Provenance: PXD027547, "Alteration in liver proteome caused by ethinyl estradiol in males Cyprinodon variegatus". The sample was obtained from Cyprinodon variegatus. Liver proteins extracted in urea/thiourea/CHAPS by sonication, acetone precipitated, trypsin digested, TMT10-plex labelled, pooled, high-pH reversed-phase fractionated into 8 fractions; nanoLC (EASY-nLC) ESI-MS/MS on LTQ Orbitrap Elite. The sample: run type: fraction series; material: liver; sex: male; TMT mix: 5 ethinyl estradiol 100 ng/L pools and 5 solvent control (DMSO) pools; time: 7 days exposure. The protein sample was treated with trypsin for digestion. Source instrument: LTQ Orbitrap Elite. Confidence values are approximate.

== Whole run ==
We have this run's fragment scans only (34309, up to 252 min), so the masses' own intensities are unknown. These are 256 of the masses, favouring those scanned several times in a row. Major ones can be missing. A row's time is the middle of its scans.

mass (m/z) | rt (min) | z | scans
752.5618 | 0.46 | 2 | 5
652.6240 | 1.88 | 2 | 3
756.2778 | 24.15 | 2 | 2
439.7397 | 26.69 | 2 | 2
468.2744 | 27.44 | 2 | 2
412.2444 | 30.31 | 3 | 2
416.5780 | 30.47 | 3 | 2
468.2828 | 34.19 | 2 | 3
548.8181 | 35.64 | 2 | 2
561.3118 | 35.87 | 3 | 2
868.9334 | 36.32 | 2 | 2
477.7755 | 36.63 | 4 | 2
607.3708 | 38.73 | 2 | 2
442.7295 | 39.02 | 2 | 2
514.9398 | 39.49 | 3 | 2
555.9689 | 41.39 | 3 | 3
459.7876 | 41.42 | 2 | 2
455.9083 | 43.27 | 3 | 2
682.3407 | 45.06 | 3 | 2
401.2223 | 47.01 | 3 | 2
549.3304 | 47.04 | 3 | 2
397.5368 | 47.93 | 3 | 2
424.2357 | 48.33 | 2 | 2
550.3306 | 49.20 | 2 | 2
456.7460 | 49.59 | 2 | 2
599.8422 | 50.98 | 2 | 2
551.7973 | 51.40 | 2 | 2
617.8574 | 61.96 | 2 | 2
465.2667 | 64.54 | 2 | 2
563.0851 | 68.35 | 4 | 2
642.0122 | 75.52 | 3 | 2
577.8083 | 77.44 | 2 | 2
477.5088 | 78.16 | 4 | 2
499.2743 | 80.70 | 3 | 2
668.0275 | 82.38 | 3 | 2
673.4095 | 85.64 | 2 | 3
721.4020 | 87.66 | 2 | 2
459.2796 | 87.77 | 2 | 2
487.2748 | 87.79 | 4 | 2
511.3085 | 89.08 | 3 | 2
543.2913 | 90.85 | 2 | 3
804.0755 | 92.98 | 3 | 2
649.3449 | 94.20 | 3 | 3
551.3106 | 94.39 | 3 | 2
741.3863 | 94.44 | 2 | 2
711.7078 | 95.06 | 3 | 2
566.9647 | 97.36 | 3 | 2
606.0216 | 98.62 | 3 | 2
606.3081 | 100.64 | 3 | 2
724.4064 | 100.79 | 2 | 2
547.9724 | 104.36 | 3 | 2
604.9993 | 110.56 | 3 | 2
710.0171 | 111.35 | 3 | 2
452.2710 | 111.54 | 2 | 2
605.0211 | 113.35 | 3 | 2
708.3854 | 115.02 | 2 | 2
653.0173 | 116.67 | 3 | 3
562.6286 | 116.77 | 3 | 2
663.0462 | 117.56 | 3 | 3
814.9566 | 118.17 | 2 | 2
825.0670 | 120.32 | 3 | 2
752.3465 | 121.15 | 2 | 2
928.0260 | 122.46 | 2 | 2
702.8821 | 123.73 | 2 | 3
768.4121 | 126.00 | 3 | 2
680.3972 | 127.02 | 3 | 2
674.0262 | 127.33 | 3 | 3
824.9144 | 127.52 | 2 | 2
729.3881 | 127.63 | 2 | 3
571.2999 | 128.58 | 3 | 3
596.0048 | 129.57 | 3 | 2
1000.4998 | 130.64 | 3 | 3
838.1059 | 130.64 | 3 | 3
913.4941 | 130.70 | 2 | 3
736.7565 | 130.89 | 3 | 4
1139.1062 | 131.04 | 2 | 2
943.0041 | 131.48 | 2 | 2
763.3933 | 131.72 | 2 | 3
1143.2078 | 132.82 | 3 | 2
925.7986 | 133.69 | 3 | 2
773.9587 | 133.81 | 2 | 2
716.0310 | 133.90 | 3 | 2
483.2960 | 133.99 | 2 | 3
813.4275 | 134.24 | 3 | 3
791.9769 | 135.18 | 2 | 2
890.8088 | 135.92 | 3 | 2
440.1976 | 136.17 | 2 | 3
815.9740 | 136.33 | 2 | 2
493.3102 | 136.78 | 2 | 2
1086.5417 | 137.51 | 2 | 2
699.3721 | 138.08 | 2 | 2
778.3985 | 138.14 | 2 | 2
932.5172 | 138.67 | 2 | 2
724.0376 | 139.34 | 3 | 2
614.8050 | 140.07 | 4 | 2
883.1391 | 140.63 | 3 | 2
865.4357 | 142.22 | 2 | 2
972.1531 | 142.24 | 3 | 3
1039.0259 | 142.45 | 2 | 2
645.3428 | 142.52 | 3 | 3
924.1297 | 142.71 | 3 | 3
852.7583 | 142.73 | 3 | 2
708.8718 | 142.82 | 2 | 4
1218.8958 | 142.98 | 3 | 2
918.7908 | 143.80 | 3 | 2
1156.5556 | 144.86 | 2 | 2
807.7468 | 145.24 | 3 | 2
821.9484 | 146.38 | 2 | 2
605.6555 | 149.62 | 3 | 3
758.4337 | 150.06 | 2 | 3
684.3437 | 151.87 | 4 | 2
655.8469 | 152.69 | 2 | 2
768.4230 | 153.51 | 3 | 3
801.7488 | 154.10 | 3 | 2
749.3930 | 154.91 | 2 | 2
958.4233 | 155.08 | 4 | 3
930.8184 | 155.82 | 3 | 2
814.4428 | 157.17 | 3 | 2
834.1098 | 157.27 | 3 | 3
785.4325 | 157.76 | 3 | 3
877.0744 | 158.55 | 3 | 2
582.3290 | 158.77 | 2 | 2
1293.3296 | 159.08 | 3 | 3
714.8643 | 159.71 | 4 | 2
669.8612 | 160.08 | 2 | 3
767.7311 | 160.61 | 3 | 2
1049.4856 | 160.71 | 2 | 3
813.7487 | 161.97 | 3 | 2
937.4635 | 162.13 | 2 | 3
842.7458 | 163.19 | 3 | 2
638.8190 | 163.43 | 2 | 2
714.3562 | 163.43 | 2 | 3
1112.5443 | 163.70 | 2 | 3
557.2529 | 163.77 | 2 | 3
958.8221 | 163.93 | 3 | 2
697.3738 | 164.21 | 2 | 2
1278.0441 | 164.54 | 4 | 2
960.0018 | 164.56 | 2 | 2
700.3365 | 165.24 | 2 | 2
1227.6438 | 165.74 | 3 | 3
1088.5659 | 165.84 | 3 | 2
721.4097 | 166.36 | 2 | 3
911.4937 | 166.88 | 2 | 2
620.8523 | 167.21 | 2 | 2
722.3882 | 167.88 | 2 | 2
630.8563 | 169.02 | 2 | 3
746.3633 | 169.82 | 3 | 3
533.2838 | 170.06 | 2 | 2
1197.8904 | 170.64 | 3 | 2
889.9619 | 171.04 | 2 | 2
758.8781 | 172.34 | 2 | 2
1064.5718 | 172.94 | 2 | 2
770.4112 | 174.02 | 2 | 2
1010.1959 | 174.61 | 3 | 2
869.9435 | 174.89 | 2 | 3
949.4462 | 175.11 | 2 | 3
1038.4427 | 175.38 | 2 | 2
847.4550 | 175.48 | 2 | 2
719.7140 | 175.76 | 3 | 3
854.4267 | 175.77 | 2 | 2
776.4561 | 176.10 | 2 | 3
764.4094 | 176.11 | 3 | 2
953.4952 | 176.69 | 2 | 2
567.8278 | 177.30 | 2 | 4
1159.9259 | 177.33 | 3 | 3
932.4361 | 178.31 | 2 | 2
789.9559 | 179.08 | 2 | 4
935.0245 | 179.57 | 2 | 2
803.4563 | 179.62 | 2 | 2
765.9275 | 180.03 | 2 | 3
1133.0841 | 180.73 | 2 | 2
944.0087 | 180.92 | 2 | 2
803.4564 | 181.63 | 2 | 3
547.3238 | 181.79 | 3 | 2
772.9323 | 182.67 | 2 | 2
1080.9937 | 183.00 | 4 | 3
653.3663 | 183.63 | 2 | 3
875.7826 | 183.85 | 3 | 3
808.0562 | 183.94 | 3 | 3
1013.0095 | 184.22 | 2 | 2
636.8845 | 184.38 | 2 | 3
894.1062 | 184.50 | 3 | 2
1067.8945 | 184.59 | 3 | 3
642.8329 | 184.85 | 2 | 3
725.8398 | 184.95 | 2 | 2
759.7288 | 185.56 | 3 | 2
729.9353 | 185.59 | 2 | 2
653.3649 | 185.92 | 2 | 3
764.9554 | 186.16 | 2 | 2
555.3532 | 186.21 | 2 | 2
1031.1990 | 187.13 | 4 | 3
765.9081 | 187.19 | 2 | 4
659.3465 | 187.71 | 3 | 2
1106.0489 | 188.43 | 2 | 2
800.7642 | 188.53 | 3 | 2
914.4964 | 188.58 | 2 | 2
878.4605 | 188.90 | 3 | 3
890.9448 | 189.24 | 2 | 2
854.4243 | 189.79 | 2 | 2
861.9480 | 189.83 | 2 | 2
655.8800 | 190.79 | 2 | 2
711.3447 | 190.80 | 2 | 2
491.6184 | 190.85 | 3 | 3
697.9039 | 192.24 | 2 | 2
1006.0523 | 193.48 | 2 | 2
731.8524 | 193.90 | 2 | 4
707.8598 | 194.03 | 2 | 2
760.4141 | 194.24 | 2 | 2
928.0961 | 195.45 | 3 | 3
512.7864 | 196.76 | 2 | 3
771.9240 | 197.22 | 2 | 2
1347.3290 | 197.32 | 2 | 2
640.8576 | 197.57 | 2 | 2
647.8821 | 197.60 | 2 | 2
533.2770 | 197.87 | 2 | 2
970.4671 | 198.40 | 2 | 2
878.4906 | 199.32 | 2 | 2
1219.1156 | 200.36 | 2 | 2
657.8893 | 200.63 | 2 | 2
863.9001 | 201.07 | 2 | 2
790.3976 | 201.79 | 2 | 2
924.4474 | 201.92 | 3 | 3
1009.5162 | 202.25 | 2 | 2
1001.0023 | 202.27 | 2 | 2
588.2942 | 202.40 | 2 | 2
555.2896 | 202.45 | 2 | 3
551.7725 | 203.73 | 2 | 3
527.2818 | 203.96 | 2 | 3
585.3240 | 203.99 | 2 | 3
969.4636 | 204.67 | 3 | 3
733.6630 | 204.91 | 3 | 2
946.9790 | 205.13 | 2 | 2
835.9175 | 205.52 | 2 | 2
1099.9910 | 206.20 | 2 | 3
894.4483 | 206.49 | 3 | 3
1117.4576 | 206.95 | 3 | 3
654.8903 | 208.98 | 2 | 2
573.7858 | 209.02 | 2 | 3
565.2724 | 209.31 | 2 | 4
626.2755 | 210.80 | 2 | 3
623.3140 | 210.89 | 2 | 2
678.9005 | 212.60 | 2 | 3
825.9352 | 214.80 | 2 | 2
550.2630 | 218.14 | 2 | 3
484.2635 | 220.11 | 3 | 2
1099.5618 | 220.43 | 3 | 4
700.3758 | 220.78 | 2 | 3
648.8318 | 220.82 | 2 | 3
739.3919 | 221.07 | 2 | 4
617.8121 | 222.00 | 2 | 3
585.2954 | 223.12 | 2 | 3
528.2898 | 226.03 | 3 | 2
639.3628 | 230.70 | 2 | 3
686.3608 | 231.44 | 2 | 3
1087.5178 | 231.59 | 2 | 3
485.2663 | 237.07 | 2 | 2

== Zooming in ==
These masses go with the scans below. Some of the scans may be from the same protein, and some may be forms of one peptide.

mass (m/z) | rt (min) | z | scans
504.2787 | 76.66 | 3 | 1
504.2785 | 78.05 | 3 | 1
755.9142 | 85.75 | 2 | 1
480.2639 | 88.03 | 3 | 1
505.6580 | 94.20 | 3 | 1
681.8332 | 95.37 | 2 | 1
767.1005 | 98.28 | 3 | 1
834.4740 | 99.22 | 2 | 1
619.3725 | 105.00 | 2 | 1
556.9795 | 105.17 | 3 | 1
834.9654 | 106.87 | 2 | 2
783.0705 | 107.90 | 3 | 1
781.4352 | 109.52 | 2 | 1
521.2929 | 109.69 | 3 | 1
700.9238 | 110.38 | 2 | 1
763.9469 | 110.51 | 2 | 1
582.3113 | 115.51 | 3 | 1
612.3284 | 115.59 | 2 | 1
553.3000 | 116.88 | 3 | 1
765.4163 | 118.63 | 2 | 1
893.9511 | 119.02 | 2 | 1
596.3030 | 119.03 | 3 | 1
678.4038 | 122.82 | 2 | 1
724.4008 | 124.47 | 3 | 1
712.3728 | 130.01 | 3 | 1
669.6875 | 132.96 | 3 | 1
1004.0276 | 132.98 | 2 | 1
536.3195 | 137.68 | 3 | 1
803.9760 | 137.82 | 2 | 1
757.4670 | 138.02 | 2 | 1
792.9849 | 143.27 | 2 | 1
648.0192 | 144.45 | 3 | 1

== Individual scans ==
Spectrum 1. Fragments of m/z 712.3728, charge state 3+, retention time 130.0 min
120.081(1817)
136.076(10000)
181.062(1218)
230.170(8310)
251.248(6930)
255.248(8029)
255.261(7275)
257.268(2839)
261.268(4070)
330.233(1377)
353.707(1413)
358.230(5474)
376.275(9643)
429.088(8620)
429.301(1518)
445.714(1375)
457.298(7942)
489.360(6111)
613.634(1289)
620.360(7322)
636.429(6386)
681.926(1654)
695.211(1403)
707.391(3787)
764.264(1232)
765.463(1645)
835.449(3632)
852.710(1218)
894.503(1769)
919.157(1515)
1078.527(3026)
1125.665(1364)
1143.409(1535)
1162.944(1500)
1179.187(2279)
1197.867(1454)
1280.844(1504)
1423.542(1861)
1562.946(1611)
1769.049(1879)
Best match: (tmt)-QVYSQENYEEFLK(tmt) - 0.99
From: Fatty acid-binding protein, liver-type (A0A3Q2GN34)
Peak labels: 376.275: y1, 489.360: y2, 636.429: y3, 765.463: y4, 894.503: y5, 358.230: b1, 457.298: b2, 620.360: b3, 707.391: b4, 835.449: b5, 1078.527: b7, 330.233: a1, 429.301: a2, 120.081: immonium F, 136.076: immonium Y, 230.170: cleaved tag

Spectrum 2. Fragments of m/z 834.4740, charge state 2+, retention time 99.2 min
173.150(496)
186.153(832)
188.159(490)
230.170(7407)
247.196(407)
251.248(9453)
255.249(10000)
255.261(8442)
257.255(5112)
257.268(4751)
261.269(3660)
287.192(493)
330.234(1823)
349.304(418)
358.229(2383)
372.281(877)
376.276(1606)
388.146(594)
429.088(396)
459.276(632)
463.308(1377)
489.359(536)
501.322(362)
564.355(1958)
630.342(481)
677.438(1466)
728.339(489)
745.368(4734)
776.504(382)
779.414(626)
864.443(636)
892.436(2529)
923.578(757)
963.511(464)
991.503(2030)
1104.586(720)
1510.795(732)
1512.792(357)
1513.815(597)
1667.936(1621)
Best match: (tmt)-QTGNDFVITSK(tmt) - 0.99
From: Fatty acid-binding protein, liver-type (A0A3Q2GN34)
Peak labels: 376.276: y1, 463.308: y2, 564.355: y3, 677.438: y4, 776.504: y5, 923.578: y6, 358.229: b1, 459.276: b2, 630.342: b4, 745.368: b5, 892.436: b6, 991.503: b7, 1104.586: b8, 728.339: b5-NH3, 330.234: a1, 864.443: a6, 963.511: a7, 1667.936: precursor, 388.146: internal TGND, 230.170: cleaved tag

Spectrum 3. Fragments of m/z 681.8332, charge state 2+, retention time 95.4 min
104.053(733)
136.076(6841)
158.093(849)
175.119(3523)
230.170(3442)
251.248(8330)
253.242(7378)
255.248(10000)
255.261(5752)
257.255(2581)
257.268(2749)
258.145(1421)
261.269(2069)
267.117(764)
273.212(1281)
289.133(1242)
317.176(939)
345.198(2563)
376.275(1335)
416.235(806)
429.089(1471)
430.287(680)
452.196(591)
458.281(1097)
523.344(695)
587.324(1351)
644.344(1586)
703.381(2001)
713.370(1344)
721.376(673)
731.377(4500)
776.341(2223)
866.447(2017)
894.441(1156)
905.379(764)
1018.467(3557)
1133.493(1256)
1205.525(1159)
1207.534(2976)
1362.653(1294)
Best match: (tmt)-DLEGSYYMR - 0.99
From: Dimethylglycine dehydrogenase, mitochondrial (A0A3Q2CYX2)
Peak labels: 175.119: y1, 776.341: y6, 905.379: y7, 1018.467: y8, 345.198: b1, 458.281: b2, 587.324: b3, 644.344: b4, 731.377: b5, 894.441: b6, 158.093: y1-NH3, 289.133: y2-NH3, 452.196: y3-NH3, 713.370: b5-H2O, 430.287: a2, 703.381: a5, 866.447: a6, 1362.653: precursor, 104.053: immonium M, 136.076: immonium Y, 230.170: cleaved tag

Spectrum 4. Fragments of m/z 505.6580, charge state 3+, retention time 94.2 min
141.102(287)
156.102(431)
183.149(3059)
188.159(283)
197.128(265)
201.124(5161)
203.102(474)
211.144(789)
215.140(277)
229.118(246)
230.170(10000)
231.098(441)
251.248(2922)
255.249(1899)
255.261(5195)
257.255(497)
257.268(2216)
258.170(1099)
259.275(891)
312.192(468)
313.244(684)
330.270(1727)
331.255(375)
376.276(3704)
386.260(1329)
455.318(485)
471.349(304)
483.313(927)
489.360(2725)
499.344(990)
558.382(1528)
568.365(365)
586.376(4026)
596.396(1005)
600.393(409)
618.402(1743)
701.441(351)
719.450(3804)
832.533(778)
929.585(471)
Best match: DIK(tmt)PITEIK(tmt) - 0.99
From: Fatty acid-binding protein, liver-type (A0A3Q2GN34)
Peak labels: 376.276: y1, 489.360: y2, 618.402: y3, 719.450: y4, 832.533: y5, 929.585: y6, 229.118: b2, 586.376: b3, 471.349: y2-H2O, 600.393: y3-H2O, 701.441: y4-H2O, 568.365: b3-H2O, 201.124: a2, 558.382: a3, 312.192: internal PIT, 230.170: cleaved tag

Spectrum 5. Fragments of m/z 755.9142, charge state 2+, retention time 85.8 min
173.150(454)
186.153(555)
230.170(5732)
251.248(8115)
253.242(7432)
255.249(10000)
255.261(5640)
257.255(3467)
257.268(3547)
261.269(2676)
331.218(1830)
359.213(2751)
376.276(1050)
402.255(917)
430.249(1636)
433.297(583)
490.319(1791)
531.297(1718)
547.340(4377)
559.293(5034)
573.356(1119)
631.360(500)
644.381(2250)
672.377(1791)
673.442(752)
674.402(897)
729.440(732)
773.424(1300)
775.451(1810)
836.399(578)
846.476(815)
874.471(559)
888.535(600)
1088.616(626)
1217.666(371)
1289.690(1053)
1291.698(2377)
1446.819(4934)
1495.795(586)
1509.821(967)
Best match: (tmt)-EAEITTM(ox)GGK(tmt) - 0.99
From: Fatty acid-binding protein, liver-type (A0A3Q2GN34)
Peak labels: 376.276: y1, 433.297: y2, 490.319: y3, 359.213: b1, 430.249: b2, 559.293: b3, 672.377: b4, 773.424: b5, 874.471: b6, 573.356: y4-CH4SO, 674.402: y5-CH4SO, 775.451: y6-CH4SO, 888.535: y7-CH4SO, 1088.616: y9-CH4SO, 331.218: a1, 402.255: a2, 531.297: a3, 644.381: a4, 846.476: a6, 230.170: cleaved tag

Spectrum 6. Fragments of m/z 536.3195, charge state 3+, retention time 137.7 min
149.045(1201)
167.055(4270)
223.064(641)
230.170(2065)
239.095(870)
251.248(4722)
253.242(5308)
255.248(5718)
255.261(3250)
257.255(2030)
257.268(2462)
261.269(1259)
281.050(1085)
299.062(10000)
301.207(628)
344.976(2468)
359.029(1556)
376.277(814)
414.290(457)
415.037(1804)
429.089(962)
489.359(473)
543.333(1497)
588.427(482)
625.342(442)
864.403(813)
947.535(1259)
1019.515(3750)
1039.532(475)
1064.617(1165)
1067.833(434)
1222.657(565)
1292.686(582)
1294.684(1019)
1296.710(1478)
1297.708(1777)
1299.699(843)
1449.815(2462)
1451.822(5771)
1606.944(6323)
Best match: (tmt)-ALELPEDVIK(tmt) + a sodium ion in place of a proton (+21.982 Da) (site open) - 0.40
From: Fatty acid-binding protein, liver-type (A0A3Q2GN34), if the peptide is right
Peak labels: 376.277: y1, 489.359: y2, 588.427: y3, 1064.617: y7, 301.207: b1, 414.290: b2, 543.333: b3, 1019.515: b7, 1606.944: precursor, 230.170: cleaved tag

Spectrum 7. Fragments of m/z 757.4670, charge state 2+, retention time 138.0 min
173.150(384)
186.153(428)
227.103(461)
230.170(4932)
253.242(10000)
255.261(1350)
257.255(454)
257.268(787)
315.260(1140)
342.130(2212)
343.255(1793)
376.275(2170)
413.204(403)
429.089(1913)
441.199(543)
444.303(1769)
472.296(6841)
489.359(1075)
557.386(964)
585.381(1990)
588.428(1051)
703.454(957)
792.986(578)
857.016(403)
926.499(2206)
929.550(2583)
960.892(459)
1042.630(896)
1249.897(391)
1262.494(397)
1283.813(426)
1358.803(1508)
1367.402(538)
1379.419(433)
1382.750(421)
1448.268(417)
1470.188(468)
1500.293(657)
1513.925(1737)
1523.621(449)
Best match: (tmt)-LELPEDVIK(tmt) - 0.99
From: Fatty acid-binding protein, liver-type (A0A3Q2GN34)
Peak labels: 376.275: y1, 489.359: y2, 588.428: y3, 703.454: y4, 929.550: y6, 1042.630: y7, 343.255: b1, 472.296: b2, 585.381: b3, 926.499: b6, 315.260: a1, 444.303: a2, 557.386: a3, 1513.925: precursor, 227.103: internal PE, 342.130: internal PED, 441.199: internal PEDV, 230.170: cleaved tag

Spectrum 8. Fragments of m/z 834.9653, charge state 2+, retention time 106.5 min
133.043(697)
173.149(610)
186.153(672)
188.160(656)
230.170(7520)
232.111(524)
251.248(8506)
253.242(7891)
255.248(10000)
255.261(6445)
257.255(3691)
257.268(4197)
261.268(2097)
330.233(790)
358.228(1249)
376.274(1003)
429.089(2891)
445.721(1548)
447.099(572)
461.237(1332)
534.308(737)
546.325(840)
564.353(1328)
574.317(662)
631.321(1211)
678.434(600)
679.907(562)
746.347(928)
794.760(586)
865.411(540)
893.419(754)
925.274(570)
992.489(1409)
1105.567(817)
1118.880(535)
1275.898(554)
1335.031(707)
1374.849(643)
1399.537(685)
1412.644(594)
Compared with scan 2, this peptide measures about 0.98 Da heavier. Recurring here: scan 2's b1, y1 and y3. Shifted by that mass: that scan's b4 to 631.321, b5 to 746.347, b6 to 893.419, b7 to 992.489, b8 to 1105.567.
Best match: (tmt)-QTGN(deam)DFVITSK(tmt) - 0.85
From: Fatty acid-binding protein, liver-type (A0A3Q2GN34)
Peak labels: 376.274: y1, 564.353: y3, 358.228: b1, 631.321: b4, 746.347: b5, 893.419: b6, 992.489: b7, 1105.567: b8, 330.233: a1, 230.170: cleaved tag

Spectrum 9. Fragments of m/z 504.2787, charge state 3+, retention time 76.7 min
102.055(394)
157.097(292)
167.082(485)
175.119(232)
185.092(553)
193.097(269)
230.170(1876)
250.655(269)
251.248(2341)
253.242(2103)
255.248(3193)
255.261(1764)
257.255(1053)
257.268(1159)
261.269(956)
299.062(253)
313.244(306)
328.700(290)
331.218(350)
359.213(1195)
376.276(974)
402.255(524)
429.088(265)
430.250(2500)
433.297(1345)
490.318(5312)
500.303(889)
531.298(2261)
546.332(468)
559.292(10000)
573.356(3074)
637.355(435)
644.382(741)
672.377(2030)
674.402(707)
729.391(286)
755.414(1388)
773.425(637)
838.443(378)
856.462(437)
The same neutral mass as scan 5, in a different charge state, but 9 min earlier. Recurring here: that scan's b1, b2, b3, b4, b5, y1, y2 and y3.
Best match: (tmt)-EAEITTM(ox)GGK(tmt) - 0.99
From: Fatty acid-binding protein, liver-type (A0A3Q2GN34)
Peak labels: 376.276: y1, 433.297: y2, 490.318: y3, 637.355: y4, 359.213: b1, 430.250: b2, 559.292: b3, 672.377: b4, 773.425: b5, 573.356: y4-CH4SO, 674.402: y5-CH4SO, 755.414: b5-H2O, 856.462: b6-H2O, 331.218: a1, 402.255: a2, 531.298: a3, 644.382: a4, 102.055: immonium E, 230.170: cleaved tag

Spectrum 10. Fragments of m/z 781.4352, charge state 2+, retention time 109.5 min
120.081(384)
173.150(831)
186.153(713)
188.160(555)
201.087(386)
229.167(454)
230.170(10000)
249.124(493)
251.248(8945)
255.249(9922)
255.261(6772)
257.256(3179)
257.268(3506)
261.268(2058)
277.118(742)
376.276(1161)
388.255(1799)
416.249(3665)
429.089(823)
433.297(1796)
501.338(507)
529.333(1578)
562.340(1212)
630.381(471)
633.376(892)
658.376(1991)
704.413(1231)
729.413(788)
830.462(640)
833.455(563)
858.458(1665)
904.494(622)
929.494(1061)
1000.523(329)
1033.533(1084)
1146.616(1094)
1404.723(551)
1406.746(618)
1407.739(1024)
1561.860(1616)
Best match: (tmt)-WIEAEAAEGK(tmt) - 0.99
From: Dimethylglycine dehydrogenase, mitochondrial (A0A3Q2CYX2)
Peak labels: 376.276: y1, 433.297: y2, 562.340: y3, 633.376: y4, 704.413: y5, 833.455: y6, 904.494: y7, 1033.533: y8, 1146.616: y9, 416.249: b1, 529.333: b2, 658.376: b3, 729.413: b4, 858.458: b5, 929.494: b6, 1000.523: b7, 388.255: a1, 501.338: a2, 630.381: a3, 830.462: a5, 1561.860: precursor, 230.170: cleaved tag

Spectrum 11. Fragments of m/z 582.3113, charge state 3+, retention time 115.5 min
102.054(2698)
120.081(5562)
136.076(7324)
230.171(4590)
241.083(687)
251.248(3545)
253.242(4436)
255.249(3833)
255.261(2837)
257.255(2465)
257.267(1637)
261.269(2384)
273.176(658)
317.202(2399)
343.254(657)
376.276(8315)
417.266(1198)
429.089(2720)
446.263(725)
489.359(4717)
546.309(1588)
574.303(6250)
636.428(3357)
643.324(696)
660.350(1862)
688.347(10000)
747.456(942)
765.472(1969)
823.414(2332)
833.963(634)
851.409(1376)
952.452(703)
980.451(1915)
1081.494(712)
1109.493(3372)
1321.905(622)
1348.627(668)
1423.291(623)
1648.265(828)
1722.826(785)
Relative to scan 1, this peptide measures about 390.18 Da lighter. The peaks in common include scan 1's y1, y2, y3 and y4. Moved by the same mass: that scan's b4 to 317.202 (b1 here), b7 to 688.347 (b4 here).
Best match: (tmt)-SQENYEEFLK(tmt) - 0.99
From: Fatty acid-binding protein, liver-type (A0A3Q2GN34)
Peak labels: 376.276: y1, 489.359: y2, 636.428: y3, 765.472: y4, 317.202: b1, 574.303: b3, 688.347: b4, 851.409: b5, 980.451: b6, 1109.493: b7, 747.456: y4-H2O, 417.266: a2, 546.309: a3, 660.350: a4, 823.414: a5, 952.452: a6, 1081.494: a7, 102.054: immonium E, 120.081: immonium F, 136.076: immonium Y, 230.171: cleaved tag

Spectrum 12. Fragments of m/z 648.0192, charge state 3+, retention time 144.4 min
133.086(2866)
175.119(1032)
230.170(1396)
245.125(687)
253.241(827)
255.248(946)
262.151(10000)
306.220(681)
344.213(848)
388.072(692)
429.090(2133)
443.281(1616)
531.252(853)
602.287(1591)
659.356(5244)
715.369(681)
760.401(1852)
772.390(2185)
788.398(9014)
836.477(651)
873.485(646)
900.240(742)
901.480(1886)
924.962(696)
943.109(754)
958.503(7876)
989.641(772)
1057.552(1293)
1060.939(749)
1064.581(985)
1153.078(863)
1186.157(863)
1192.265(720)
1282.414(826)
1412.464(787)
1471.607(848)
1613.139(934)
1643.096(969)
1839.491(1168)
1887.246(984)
Best match: (tmt)-NVTDEIGVLGIAGPN(deam)SR - 0.99
From: Dimethylglycine dehydrogenase, mitochondrial (A0A3Q2CYX2)
Peak labels: 175.119: y1, 262.151: y2, 531.252: y5, 602.287: y6, 715.369: y7, 772.390: y8, 344.213: b1, 443.281: b2, 659.356: b4, 788.398: b5, 901.480: b6, 958.503: b7, 245.125: y2-NH3, 760.401: a5, 873.485: a6, 230.170: cleaved tag

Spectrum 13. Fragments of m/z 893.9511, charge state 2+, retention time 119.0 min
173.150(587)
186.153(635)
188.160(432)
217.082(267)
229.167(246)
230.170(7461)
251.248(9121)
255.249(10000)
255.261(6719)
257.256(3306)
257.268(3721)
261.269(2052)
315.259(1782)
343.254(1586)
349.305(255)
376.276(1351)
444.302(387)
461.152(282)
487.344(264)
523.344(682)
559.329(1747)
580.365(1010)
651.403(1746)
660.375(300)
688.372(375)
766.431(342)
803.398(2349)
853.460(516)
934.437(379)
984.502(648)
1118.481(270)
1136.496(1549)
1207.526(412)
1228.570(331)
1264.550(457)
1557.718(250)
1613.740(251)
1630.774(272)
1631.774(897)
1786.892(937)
Best match: (tmt)-LTDEDMSDAGFK(tmt) - 0.99
From: Dimethylglycine dehydrogenase, mitochondrial (A0A3Q2CYX2)
Peak labels: 376.276: y1, 523.344: y2, 580.365: y3, 651.403: y4, 766.431: y5, 853.460: y6, 984.502: y7, 1228.570: y9, 343.254: b1, 444.302: b2, 559.329: b3, 688.372: b4, 803.398: b5, 934.437: b6, 1136.496: b8, 1207.526: b9, 1264.550: b10, 1118.481: b8-H2O, 315.259: a1, 660.375: a4, 1786.892: precursor, 461.152: internal TDED, 230.170: cleaved tag

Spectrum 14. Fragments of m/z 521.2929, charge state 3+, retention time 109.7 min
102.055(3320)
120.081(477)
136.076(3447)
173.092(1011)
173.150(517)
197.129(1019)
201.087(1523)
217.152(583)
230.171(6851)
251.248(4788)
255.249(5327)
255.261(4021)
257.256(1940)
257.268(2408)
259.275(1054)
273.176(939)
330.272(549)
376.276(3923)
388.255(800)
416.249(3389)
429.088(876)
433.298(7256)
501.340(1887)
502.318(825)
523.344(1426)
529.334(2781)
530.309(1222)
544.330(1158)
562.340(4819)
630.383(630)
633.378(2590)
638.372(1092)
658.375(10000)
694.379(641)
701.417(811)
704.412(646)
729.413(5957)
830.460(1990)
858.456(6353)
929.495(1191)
Same neutral mass as scan 10, at another charge and at about the same time. Recurring here: that scan's b4, b5, b6, y1, y2, y3, y4 and y5.
Best match: (tmt)-WIEAEAAEGK(tmt) - 0.99
From: Dimethylglycine dehydrogenase, mitochondrial (A0A3Q2CYX2)
Peak labels: 376.276: y1, 433.298: y2, 217.152: y2^2, 562.340: y3, 633.378: y4, 704.412: y5, 416.249: b1, 529.334: b2, 658.375: b3, 729.413: b4, 858.456: b5, 929.495: b6, 544.330: y3-H2O, 388.255: a1, 501.340: a2, 630.383: a3, 701.417: a4, 830.460: a5, 173.092: internal EA-CO, 201.087: internal EA, 102.055: immonium E, 230.171: cleaved tag

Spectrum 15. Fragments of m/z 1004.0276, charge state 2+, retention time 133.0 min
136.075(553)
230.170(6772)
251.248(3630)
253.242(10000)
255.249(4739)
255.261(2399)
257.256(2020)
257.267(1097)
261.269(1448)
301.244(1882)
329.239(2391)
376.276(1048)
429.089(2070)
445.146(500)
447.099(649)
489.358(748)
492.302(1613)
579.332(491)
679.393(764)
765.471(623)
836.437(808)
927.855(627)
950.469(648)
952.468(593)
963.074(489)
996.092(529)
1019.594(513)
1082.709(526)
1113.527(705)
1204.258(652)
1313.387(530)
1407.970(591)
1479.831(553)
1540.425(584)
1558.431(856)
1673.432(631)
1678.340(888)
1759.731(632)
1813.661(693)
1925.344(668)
Compared with scan 1, the neutral mass is about 128.06 Da lighter. Shared peaks include that scan's y1, y2 and y4. Shifted by that mass: that scan's b2 to 329.239 (b1 here), b3 to 492.302 (b2 here), b4 to 579.332 (b3 here), b7 to 950.469 (b6 here).
Best match: (tmt)-VYSQENYEEFLK(tmt) - 0.99
From: Fatty acid-binding protein, liver-type (A0A3Q2GN34)
Peak labels: 376.276: y1, 489.358: y2, 765.471: y4, 329.239: b1, 492.302: b2, 579.332: b3, 836.437: b5, 950.469: b6, 1113.527: b7, 301.244: a1, 136.075: immonium Y, 230.170: cleaved tag

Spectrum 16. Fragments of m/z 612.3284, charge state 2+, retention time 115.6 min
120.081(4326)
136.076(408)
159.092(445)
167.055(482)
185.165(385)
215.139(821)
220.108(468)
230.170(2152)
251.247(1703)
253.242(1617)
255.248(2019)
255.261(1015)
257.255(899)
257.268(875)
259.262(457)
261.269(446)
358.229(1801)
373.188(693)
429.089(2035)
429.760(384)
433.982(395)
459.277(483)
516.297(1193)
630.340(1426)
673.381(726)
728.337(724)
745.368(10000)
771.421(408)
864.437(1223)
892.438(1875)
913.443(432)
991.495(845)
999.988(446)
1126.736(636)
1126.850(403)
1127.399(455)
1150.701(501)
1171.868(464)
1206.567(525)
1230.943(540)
Relative to scan 2, the neutral mass is about 444.29 Da lighter. Recurring here: scan 2's b1, b2, b4, b5, b6 and b7.
Best match: (tmt)-QTGNDFVIT - 0.99
From: Fatty acid-binding protein, liver-type (A0A3Q2GN34)
Peak labels: 358.229: b1, 459.277: b2, 516.297: b3, 630.340: b4, 745.368: b5, 892.438: b6, 991.495: b7, 215.139: y2-H2O, 728.337: b5-NH3, 864.437: a6, 120.081: immonium F, 230.170: cleaved tag

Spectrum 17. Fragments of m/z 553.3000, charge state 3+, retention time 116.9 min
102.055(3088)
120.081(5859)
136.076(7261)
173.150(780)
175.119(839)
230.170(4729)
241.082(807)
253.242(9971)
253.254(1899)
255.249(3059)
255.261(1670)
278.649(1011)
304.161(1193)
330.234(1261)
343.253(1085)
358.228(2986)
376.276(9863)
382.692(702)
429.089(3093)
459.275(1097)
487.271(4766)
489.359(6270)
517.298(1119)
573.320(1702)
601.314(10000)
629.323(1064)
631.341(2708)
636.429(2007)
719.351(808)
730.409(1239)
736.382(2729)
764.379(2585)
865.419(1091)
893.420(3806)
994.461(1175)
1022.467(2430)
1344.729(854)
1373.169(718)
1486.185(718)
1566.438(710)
Compared with scan 11, this peptide measures about 87.03 Da lighter. The peaks in common include that scan's y1, y2 and y3. Shifted by that mass: scan 11's b3 to 487.271 (b2 here), b4 to 601.314 (b3 here), b5 to 764.379 (b4 here), b6 to 893.420 (b5 here), b7 to 1022.467 (b6 here).
Best match: (tmt)-QENYEEFLK(tmt) - 0.99
From: Fatty acid-binding protein, liver-type (A0A3Q2GN34)
Peak labels: 376.276: y1, 489.359: y2, 636.429: y3, 358.228: b1, 487.271: b2, 601.314: b3, 764.379: b4, 893.420: b5, 1022.467: b6, 330.234: a1, 459.275: a2, 573.320: a3, 736.382: a4, 865.419: a5, 102.055: immonium E, 120.081: immonium F, 136.076: immonium Y, 230.170: cleaved tag

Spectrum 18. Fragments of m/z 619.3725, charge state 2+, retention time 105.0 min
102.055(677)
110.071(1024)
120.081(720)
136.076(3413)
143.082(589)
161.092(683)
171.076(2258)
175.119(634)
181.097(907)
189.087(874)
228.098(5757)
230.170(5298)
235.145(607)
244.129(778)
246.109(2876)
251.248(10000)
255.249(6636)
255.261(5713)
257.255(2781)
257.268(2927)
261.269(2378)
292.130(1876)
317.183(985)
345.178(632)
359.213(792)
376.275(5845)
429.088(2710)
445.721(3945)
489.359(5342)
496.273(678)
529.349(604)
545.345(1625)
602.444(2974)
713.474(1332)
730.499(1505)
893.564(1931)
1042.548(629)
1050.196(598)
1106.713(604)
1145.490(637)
Best match: TSGVYQLLK(tmt) - 0.99
From: Dimethylglycine dehydrogenase, mitochondrial (A0A3Q2CYX2)
Peak labels: 376.275: y1, 489.359: y2, 602.444: y3, 730.499: y4, 893.564: y5, 189.087: b2, 246.109: b3, 345.178: b4, 713.474: y4-NH3, 171.076: b2-H2O, 228.098: b3-H2O, 161.092: a2, 317.183: a4, 244.129: internal SGV, 136.076: immonium Y, 230.170: cleaved tag

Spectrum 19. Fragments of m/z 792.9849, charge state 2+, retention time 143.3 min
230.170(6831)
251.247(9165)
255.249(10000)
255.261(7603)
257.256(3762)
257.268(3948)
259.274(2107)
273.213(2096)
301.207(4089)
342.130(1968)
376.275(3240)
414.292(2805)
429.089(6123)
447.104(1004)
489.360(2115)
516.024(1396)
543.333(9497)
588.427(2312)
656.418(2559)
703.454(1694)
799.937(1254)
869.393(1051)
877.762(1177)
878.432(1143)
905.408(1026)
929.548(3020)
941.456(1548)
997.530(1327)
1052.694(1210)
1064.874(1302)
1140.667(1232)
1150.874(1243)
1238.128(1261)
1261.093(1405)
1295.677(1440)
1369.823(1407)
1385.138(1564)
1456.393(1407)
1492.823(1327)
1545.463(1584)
Compared with scan 7, this peptide measures about 71.04 Da heavier. Shared peaks include scan 7's y1, y2, y3, y4 and y6. Shifted by that mass: scan 7's b1 to 414.292 (b2 here), b2 to 543.333 (b3 here), b3 to 656.418 (b4 here), b6 to 997.530 (b7 here).
Best match: (tmt)-ALELPEDVIK(tmt) - 0.99
From: Fatty acid-binding protein, liver-type (A0A3Q2GN34)
Peak labels: 376.275: y1, 489.360: y2, 588.427: y3, 703.454: y4, 929.548: y6, 301.207: b1, 414.292: b2, 543.333: b3, 656.418: b4, 997.530: b7, 273.213: a1, 342.130: internal PED, 230.170: cleaved tag

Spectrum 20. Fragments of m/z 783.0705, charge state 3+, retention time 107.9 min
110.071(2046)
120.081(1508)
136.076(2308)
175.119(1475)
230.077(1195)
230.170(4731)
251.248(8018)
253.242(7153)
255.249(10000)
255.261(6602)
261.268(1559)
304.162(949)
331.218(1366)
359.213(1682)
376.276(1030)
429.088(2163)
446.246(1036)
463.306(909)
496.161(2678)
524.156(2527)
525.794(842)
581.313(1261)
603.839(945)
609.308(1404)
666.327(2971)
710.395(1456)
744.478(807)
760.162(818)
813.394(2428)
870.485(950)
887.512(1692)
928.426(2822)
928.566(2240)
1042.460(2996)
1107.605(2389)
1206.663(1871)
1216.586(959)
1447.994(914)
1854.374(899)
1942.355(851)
Best match: (tmt)-ESYGFN(deam)NVVGYPK(tmt)EER - 0.99
From: Dimethylglycine dehydrogenase, mitochondrial (A0A3Q2CYX2)
Peak labels: 175.119: y1, 304.162: y2, 887.512: y5, 525.794: y6^2, 1107.605: y7, 1206.663: y8, 603.839: y8^2, 710.395: y10^2, 359.213: b1, 446.246: b2, 609.308: b3, 666.327: b4, 813.394: b5, 928.426: b6, 1042.460: b7, 870.485: y5-NH3, 331.218: a1, 581.313: a3, 120.081: immonium F, 136.076: immonium Y, 230.170: cleaved tag

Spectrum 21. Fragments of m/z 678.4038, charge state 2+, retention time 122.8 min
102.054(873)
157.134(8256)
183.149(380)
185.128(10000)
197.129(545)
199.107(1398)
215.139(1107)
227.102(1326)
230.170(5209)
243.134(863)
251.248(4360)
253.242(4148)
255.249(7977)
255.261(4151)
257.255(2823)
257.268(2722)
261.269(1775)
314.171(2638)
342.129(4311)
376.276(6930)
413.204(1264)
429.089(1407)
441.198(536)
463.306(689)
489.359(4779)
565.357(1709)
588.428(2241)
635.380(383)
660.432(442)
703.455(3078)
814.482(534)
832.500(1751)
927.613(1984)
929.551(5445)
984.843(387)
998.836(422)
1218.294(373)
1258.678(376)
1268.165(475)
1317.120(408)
Relative to scan 19, this peptide measures about 229.16 Da lighter. The peaks in common include scan 19's y1, y2, y3, y4 and y6. Shifted by that mass: that scan's b2 to 185.128, b3 to 314.171.
Best match: ALELPEDVIK(tmt) - 0.99
From: Fatty acid-binding protein, liver-type (A0A3Q2GN34)
Peak labels: 376.276: y1, 489.359: y2, 588.428: y3, 703.455: y4, 832.500: y5, 929.551: y6, 185.128: b2, 314.171: b3, 814.482: y5-H2O, 157.134: a2, 199.107: internal PE-CO, 215.139: internal LE-CO, 227.102: internal PE, 243.134: internal LE, 342.129: internal PED, 441.198: internal PEDV, 102.054: immonium E, 230.170: cleaved tag

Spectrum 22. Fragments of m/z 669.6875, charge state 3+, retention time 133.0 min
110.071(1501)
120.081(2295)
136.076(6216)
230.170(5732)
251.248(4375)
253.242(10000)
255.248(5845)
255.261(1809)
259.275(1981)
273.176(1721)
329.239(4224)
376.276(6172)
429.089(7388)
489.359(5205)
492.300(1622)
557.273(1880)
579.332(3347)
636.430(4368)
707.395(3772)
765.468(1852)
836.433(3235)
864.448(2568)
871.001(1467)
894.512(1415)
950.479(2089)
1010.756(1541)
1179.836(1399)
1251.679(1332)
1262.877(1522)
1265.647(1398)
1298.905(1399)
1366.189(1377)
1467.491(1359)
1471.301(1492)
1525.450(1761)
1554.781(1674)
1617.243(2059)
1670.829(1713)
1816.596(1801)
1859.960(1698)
The same neutral mass as scan 15, at another charge and at about the same time. Shared peaks include that scan's b1, b2, b3, b5, b6, y1, y2 and y4.
Best match: (tmt)-VYSQENYEEFLK(tmt) - 0.99
From: Fatty acid-binding protein, liver-type (A0A3Q2GN34)
Peak labels: 376.276: y1, 489.359: y2, 636.430: y3, 765.468: y4, 894.512: y5, 329.239: b1, 492.300: b2, 579.332: b3, 707.395: b4, 836.433: b5, 950.479: b6, 120.081: immonium F, 136.076: immonium Y, 230.170: cleaved tag

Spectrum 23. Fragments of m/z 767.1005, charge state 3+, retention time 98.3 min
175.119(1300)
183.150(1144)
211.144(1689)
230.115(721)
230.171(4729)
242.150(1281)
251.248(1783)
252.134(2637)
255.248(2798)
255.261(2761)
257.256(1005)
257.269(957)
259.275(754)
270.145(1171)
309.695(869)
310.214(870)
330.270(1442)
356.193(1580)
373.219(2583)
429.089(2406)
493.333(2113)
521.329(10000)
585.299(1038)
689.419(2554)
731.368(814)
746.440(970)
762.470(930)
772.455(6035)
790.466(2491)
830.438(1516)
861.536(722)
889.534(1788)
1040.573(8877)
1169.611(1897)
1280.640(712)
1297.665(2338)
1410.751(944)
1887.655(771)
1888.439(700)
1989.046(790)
Best match: K(tmt)YPATVIQEPLVQTEPTR - 0.90; or (tmt)-KYPATVIQEPLVQTEPTR - 0.05
The site of the modification is ambiguous.
From: Dimethylglycine dehydrogenase, mitochondrial (A0A3Q2CYX2)
Peak labels (first sequence): 175.119: y1, 373.219: y3, 731.368: y6, 830.438: y7, 1040.573: y9, 1169.611: y10, 1297.665: y11, 1410.751: y12, 521.329: b2, 309.695: b3^2, 689.419: b4, 790.466: b5, 889.534: b6, 356.193: y3-NH3, 585.299: y5-H2O, 1280.640: y11-NH3, 772.455: b5-H2O, 330.270: a1, 493.333: a2, 762.470: a5, 861.536: a6, 183.150: internal PL-CO, 211.144: internal PL, 230.115: internal QT, 242.150: internal IQ, 252.134: internal PAT-H2O, 270.145: internal PAT, 310.214: internal PLV, 230.171: cleaved tag

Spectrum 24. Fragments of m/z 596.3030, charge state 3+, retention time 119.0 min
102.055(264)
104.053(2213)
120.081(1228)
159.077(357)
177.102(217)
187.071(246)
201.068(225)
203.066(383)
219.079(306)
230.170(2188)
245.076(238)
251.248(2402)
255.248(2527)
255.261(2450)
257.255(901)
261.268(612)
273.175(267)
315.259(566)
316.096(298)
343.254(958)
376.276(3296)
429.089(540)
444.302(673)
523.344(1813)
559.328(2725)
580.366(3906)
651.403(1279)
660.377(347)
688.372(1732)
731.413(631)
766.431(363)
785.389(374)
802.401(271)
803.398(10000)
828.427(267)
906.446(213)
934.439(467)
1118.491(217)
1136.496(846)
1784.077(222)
Same neutral mass as scan 13, at another charge and at about the same time. Recurring here: scan 13's b5, b6, b8, y1, y2, y3, y4 and y5.
Best match: (tmt)-LTDEDMSDAGFK(tmt) - 0.99
From: Dimethylglycine dehydrogenase, mitochondrial (A0A3Q2CYX2)
Peak labels: 376.276: y1, 523.344: y2, 580.366: y3, 651.403: y4, 766.431: y5, 343.254: b1, 444.302: b2, 559.328: b3, 688.372: b4, 803.398: b5, 934.439: b6, 1136.496: b8, 785.389: b5-H2O, 1118.491: b8-H2O, 315.259: a1, 660.377: a4, 906.446: a6, 159.077: internal DA-CO, 187.071: internal DA, 201.068: internal MS-H2O, 203.066: internal SD, 219.079: internal MS, 245.076: internal DE, 102.055: immonium E, 104.053: immonium M, 120.081: immonium F, 230.170: cleaved tag

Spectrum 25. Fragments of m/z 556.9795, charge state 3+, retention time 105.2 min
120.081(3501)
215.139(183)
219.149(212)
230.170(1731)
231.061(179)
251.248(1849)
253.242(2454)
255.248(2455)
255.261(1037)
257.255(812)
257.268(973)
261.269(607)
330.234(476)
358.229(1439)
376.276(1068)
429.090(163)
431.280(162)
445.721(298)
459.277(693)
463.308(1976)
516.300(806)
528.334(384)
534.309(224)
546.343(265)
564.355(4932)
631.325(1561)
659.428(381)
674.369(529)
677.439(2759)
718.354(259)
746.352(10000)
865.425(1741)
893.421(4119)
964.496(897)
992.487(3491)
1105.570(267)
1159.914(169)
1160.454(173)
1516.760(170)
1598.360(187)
The same neutral mass as scan 8, in a different charge state. The peaks in common include scan 8's b1, b4, b5, b6, b7, b8, y1 and y3.
Best match: (tmt)-QTGN(deam)DFVITSK(tmt) - 0.99
From: Fatty acid-binding protein, liver-type (A0A3Q2GN34)
Peak labels: 376.276: y1, 463.308: y2, 564.355: y3, 677.439: y4, 358.229: b1, 459.277: b2, 516.300: b3, 631.325: b4, 746.352: b5, 893.421: b6, 992.487: b7, 1105.570: b8, 546.343: y3-H2O, 659.428: y4-H2O, 330.234: a1, 431.280: a2, 718.354: a5, 865.425: a6, 964.496: a7, 215.139: internal IT, 231.061: internal N(deam)D, 120.081: immonium F, 230.170: cleaved tag

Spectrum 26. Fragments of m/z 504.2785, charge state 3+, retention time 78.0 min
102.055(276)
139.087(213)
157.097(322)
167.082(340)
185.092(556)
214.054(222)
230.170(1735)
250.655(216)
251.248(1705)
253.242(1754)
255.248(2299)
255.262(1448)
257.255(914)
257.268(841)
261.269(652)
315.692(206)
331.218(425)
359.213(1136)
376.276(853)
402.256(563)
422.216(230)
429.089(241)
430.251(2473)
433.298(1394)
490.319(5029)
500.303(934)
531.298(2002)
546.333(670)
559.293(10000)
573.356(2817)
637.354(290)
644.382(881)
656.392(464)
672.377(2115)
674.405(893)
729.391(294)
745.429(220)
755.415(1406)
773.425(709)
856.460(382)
Same neutral mass as scan 5, at another charge, but 8 min earlier. The peaks in common include scan 5's b1, b2, b3, b4, b5, y1, y2 and y3.
Best match: (tmt)-EAEITTM(ox)GGK(tmt) - 0.99
From: Fatty acid-binding protein, liver-type (A0A3Q2GN34)
Peak labels: 376.276: y1, 433.298: y2, 490.319: y3, 637.354: y4, 359.213: b1, 430.251: b2, 559.293: b3, 672.377: b4, 773.425: b5, 573.356: y4-CH4SO, 674.405: y5-CH4SO, 755.415: b5-H2O, 856.460: b6-H2O, 331.218: a1, 402.256: a2, 531.298: a3, 644.382: a4, 745.429: a5, 102.055: immonium E, 230.170: cleaved tag

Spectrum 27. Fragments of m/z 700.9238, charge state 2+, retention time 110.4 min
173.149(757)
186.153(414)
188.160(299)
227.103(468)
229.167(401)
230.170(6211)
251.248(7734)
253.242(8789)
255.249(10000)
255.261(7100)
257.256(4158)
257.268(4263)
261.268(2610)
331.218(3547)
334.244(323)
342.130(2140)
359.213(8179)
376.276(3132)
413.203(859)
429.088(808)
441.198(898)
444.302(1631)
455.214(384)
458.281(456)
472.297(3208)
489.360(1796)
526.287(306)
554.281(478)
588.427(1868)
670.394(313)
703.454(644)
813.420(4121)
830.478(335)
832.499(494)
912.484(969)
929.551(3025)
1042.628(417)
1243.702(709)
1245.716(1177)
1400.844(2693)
Against scan 21, this peptide measures about 45.04 Da heavier. The peaks in common include scan 21's y1, y2, y3, y4, y5 and y6. Moved by the same mass: scan 21's b3 to 359.213 (b1 here).
Best match: (tmt)-ELPEDVIK(tmt) - 0.99
From: Fatty acid-binding protein, liver-type (A0A3Q2GN34)
Peak labels: 376.276: y1, 489.360: y2, 588.427: y3, 703.454: y4, 832.499: y5, 929.551: y6, 1042.628: y7, 359.213: b1, 472.297: b2, 813.420: b5, 912.484: b6, 331.218: a1, 444.302: a2, 1400.844: precursor, 342.130: internal PED, 441.198: internal PEDV, 455.214: internal LPED, 554.281: internal PEDVI, 230.170: cleaved tag

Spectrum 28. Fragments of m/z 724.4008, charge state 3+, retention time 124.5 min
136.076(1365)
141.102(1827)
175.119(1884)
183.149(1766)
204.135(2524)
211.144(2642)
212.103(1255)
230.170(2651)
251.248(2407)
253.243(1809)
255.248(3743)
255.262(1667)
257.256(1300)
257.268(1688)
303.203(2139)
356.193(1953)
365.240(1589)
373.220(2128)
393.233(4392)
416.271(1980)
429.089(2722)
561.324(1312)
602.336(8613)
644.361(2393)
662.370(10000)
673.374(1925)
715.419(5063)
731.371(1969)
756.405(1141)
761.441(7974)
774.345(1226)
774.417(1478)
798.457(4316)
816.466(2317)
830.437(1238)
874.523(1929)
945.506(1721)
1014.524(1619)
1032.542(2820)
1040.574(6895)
Relative to scan 23, this peptide measures about 128.10 Da lighter. The peaks in common include that scan's y1, y3, y6, y7 and y9. Moved by the same mass: scan 23's b2 to 393.233 (b1 here), b4 to 561.324 (b3 here), b5 to 662.370 (b4 here), b6 to 761.441 (b5 here).
Best match: (tmt)-YPATVIQEPLVQTEPTR - 0.99
From: Dimethylglycine dehydrogenase, mitochondrial (A0A3Q2CYX2)
Peak labels: 175.119: y1, 373.220: y3, 731.371: y6, 830.437: y7, 1040.574: y9, 393.233: b1, 561.324: b3, 662.370: b4, 761.441: b5, 874.523: b6, 356.193: y3-NH3, 644.361: b4-H2O, 365.240: a1, 183.149: internal PL-CO, 211.144: internal PL, 136.076: immonium Y, 230.170: cleaved tag

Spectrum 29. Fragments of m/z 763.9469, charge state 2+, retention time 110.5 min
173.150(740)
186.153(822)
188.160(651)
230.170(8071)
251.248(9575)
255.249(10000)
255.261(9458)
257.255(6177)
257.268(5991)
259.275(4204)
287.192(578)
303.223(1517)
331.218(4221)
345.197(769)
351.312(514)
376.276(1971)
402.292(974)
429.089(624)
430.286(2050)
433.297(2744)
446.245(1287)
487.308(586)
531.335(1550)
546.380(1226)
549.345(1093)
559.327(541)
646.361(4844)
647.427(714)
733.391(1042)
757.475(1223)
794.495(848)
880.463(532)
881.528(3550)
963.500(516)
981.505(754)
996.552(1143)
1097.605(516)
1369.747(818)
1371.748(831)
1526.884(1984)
Best match: (tmt)-TVTN(deam)SFTIGK(tmt) - 0.99
From: Fatty acid-binding protein, liver-type (A0A3Q2GN34)
Peak labels: 376.276: y1, 433.297: y2, 546.380: y3, 647.427: y4, 794.495: y5, 881.528: y6, 996.552: y7, 1097.605: y8, 331.218: b1, 430.286: b2, 531.335: b3, 646.361: b4, 733.391: b5, 880.463: b6, 981.505: b7, 963.500: b7-H2O, 303.223: a1, 402.292: a2, 1526.884: precursor, 230.170: cleaved tag

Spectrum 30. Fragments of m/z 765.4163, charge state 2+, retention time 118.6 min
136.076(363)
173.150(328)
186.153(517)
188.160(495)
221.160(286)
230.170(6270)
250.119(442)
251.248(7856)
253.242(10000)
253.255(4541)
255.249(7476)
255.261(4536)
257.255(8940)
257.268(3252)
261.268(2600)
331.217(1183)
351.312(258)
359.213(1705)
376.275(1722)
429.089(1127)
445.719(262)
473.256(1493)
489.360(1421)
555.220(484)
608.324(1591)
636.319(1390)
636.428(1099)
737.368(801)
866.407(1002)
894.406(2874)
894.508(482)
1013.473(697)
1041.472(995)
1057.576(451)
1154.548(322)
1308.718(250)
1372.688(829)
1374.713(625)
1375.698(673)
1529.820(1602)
Against scan 17, the neutral mass is about 128.06 Da lighter. Recurring here: scan 17's y1, y2 and y3. Moved by the same mass: scan 17's b2 to 359.213 (b1 here), b3 to 473.256 (b2 here), b4 to 636.319 (b3 here), b6 to 894.406 (b5 here).
Best match: (tmt)-ENYEEFLK(tmt) - 0.99
From: Fatty acid-binding protein, liver-type (A0A3Q2GN34)
Peak labels: 376.275: y1, 489.360: y2, 636.428: y3, 894.508: y5, 1057.576: y6, 359.213: b1, 473.256: b2, 636.319: b3, 894.406: b5, 1041.472: b6, 1154.548: b7, 331.217: a1, 608.324: a3, 866.407: a5, 1013.473: a6, 1529.820: precursor, 136.076: immonium Y, 230.170: cleaved tag

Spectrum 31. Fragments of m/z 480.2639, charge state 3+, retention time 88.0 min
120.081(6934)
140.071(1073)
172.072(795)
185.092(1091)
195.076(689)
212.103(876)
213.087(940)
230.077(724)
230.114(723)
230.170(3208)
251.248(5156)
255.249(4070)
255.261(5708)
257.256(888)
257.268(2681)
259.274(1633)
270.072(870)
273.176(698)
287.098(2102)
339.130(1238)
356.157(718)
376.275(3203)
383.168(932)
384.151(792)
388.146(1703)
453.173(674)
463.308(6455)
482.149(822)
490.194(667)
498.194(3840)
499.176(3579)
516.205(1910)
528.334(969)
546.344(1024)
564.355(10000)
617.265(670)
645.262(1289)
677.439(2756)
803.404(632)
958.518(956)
Against scan 2, the neutral mass is about 229.16 Da lighter. Recurring here: scan 2's y1, y2, y3 and y4. Moved by the same mass: that scan's b2 to 230.114, b5 to 516.205.
Best match: QTGNDFVITSK(tmt) - 0.99
From: Fatty acid-binding protein, liver-type (A0A3Q2GN34)
Peak labels: 376.275: y1, 463.308: y2, 564.355: y3, 677.439: y4, 230.114: b2, 516.205: b5, 546.344: y3-H2O, 212.103: b2-H2O, 213.087: b2-NH3, 383.168: b4-H2O, 384.151: b4-NH3, 498.194: b5-H2O, 499.176: b5-NH3, 645.262: b6-H2O, 172.072: internal GN, 230.077: internal ND, 287.098: internal GND, 388.146: internal TGND, 120.081: immonium F, 230.170: cleaved tag

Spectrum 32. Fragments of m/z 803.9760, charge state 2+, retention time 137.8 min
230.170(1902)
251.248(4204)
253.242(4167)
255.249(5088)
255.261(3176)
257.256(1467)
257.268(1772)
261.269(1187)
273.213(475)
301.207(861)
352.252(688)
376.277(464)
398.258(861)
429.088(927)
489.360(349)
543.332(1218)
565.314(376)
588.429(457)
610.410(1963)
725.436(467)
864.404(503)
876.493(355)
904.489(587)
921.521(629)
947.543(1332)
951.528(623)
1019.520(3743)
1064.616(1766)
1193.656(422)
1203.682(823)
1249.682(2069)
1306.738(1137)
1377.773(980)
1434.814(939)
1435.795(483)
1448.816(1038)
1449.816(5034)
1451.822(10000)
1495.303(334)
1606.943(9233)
Compared with scan 19, this peptide measures about 21.98 Da heavier. The peaks in common include that scan's b1, b3, y1, y2 and y3. Moved by the same mass: that scan's b7 to 1019.520, y4 to 725.436, y6 to 951.528.
Best match: (tmt)-ALELPEDVIK(tmt) and a sodium ion in place of a proton (+21.982 Da), position not fixed by the fragments - 0.90
From: Fatty acid-binding protein, liver-type (A0A3Q2GN34)
Peak labels: 376.277: y1, 489.360: y2, 588.429: y3, 725.436: y4, 951.528: y6, 1064.616: y7, 1193.656: y8, 1306.738: y9, 301.207: b1, 543.332: b3, 1019.520: b7, 273.213: a1, 1606.943: precursor, 230.170: cleaved tag

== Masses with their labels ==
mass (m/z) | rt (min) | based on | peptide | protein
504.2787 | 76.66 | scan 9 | (tmt)-EAEITTM(ox)GGK(tmt) | Fatty acid-binding protein, liver-type (A0A3Q2GN34)
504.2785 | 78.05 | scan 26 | (tmt)-EAEITTM(ox)GGK(tmt) | Fatty acid-binding protein, liver-type (A0A3Q2GN34)
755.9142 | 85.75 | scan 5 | (tmt)-EAEITTM(ox)GGK(tmt) | Fatty acid-binding protein, liver-type (A0A3Q2GN34)
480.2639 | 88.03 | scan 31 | QTGNDFVITSK(tmt) | Fatty acid-binding protein, liver-type (A0A3Q2GN34)
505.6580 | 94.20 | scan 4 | DIK(tmt)PITEIK(tmt) | Fatty acid-binding protein, liver-type (A0A3Q2GN34)
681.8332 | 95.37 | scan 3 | (tmt)-DLEGSYYMR | Dimethylglycine dehydrogenase, mitochondrial (A0A3Q2CYX2)
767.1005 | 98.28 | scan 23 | K(tmt)YPATVIQEPLVQTEPTR (site uncertain) | Dimethylglycine dehydrogenase, mitochondrial (A0A3Q2CYX2)
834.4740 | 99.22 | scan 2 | (tmt)-QTGNDFVITSK(tmt) | Fatty acid-binding protein, liver-type (A0A3Q2GN34)
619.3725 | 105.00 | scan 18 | TSGVYQLLK(tmt) | Dimethylglycine dehydrogenase, mitochondrial (A0A3Q2CYX2)
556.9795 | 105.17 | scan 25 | (tmt)-QTGN(deam)DFVITSK(tmt) | Fatty acid-binding protein, liver-type (A0A3Q2GN34)
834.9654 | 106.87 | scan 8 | (tmt)-QTGN(deam)DFVITSK(tmt) | Fatty acid-binding protein, liver-type (A0A3Q2GN34)
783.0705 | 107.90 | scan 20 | (tmt)-ESYGFN(deam)NVVGYPK(tmt)EER | Dimethylglycine dehydrogenase, mitochondrial (A0A3Q2CYX2)
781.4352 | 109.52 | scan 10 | (tmt)-WIEAEAAEGK(tmt) | Dimethylglycine dehydrogenase, mitochondrial (A0A3Q2CYX2)
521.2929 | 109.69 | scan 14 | (tmt)-WIEAEAAEGK(tmt) | Dimethylglycine dehydrogenase, mitochondrial (A0A3Q2CYX2)
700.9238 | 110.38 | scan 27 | (tmt)-ELPEDVIK(tmt) | Fatty acid-binding protein, liver-type (A0A3Q2GN34)
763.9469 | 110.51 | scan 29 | (tmt)-TVTN(deam)SFTIGK(tmt) | Fatty acid-binding protein, liver-type (A0A3Q2GN34)
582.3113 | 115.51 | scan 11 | (tmt)-SQENYEEFLK(tmt) | Fatty acid-binding protein, liver-type (A0A3Q2GN34)
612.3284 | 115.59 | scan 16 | (tmt)-QTGNDFVIT | Fatty acid-binding protein, liver-type (A0A3Q2GN34)
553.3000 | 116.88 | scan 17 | (tmt)-QENYEEFLK(tmt) | Fatty acid-binding protein, liver-type (A0A3Q2GN34)
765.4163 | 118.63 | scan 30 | (tmt)-ENYEEFLK(tmt) | Fatty acid-binding protein, liver-type (A0A3Q2GN34)
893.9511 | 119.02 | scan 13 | (tmt)-LTDEDMSDAGFK(tmt) | Dimethylglycine dehydrogenase, mitochondrial (A0A3Q2CYX2)
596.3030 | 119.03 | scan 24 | (tmt)-LTDEDMSDAGFK(tmt) | Dimethylglycine dehydrogenase, mitochondrial (A0A3Q2CYX2)
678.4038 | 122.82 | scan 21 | ALELPEDVIK(tmt) | Fatty acid-binding protein, liver-type (A0A3Q2GN34)
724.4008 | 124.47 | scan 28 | (tmt)-YPATVIQEPLVQTEPTR | Dimethylglycine dehydrogenase, mitochondrial (A0A3Q2CYX2)
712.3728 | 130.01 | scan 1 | (tmt)-QVYSQENYEEFLK(tmt) | Fatty acid-binding protein, liver-type (A0A3Q2GN34)
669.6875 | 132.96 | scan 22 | (tmt)-VYSQENYEEFLK(tmt) | Fatty acid-binding protein, liver-type (A0A3Q2GN34)
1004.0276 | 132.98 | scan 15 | (tmt)-VYSQENYEEFLK(tmt) | Fatty acid-binding protein, liver-type (A0A3Q2GN34)
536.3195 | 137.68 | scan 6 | (tmt)-ALELPEDVIK(tmt) with a sodium ion in place of a proton (+21.982 Da); the site is not settled (only a guess) | Fatty acid-binding protein, liver-type (A0A3Q2GN34), if the peptide is right
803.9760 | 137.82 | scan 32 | (tmt)-ALELPEDVIK(tmt), carrying a sodium ion in place of a proton (+21.982 Da) at an undetermined site | Fatty acid-binding protein, liver-type (A0A3Q2GN34)
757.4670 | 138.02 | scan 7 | (tmt)-LELPEDVIK(tmt) | Fatty acid-binding protein, liver-type (A0A3Q2GN34)
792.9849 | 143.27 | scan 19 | (tmt)-ALELPEDVIK(tmt) | Fatty acid-binding protein, liver-type (A0A3Q2GN34)
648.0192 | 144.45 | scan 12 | (tmt)-NVTDEIGVLGIAGPN(deam)SR | Dimethylglycine dehydrogenase, mitochondrial (A0A3Q2CYX2)

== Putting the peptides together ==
- Scans 1, 2, 4, 5, 7, 8, 9, 11, 15, 16, 17, 19, 21, 22, 25, 26, 27, 29, 30, 31 and 32: 13 peptides of Fatty acid-binding protein, liver-type (A0A3Q2GN34). These scans cover residues 8-30, 34-53 and 58-77 of its 126 residues. Scan 6 may belong here too.
- Scans 3, 10, 12, 13, 14, 18, 20, 23, 24 and 28: 8 peptides of Dimethylglycine dehydrogenase, mitochondrial (A0A3Q2CYX2). These scans cover residues 298-306, 452-467, 476-484, 611-620, 627-643, 649-660 and 842-859 of its 870 residues.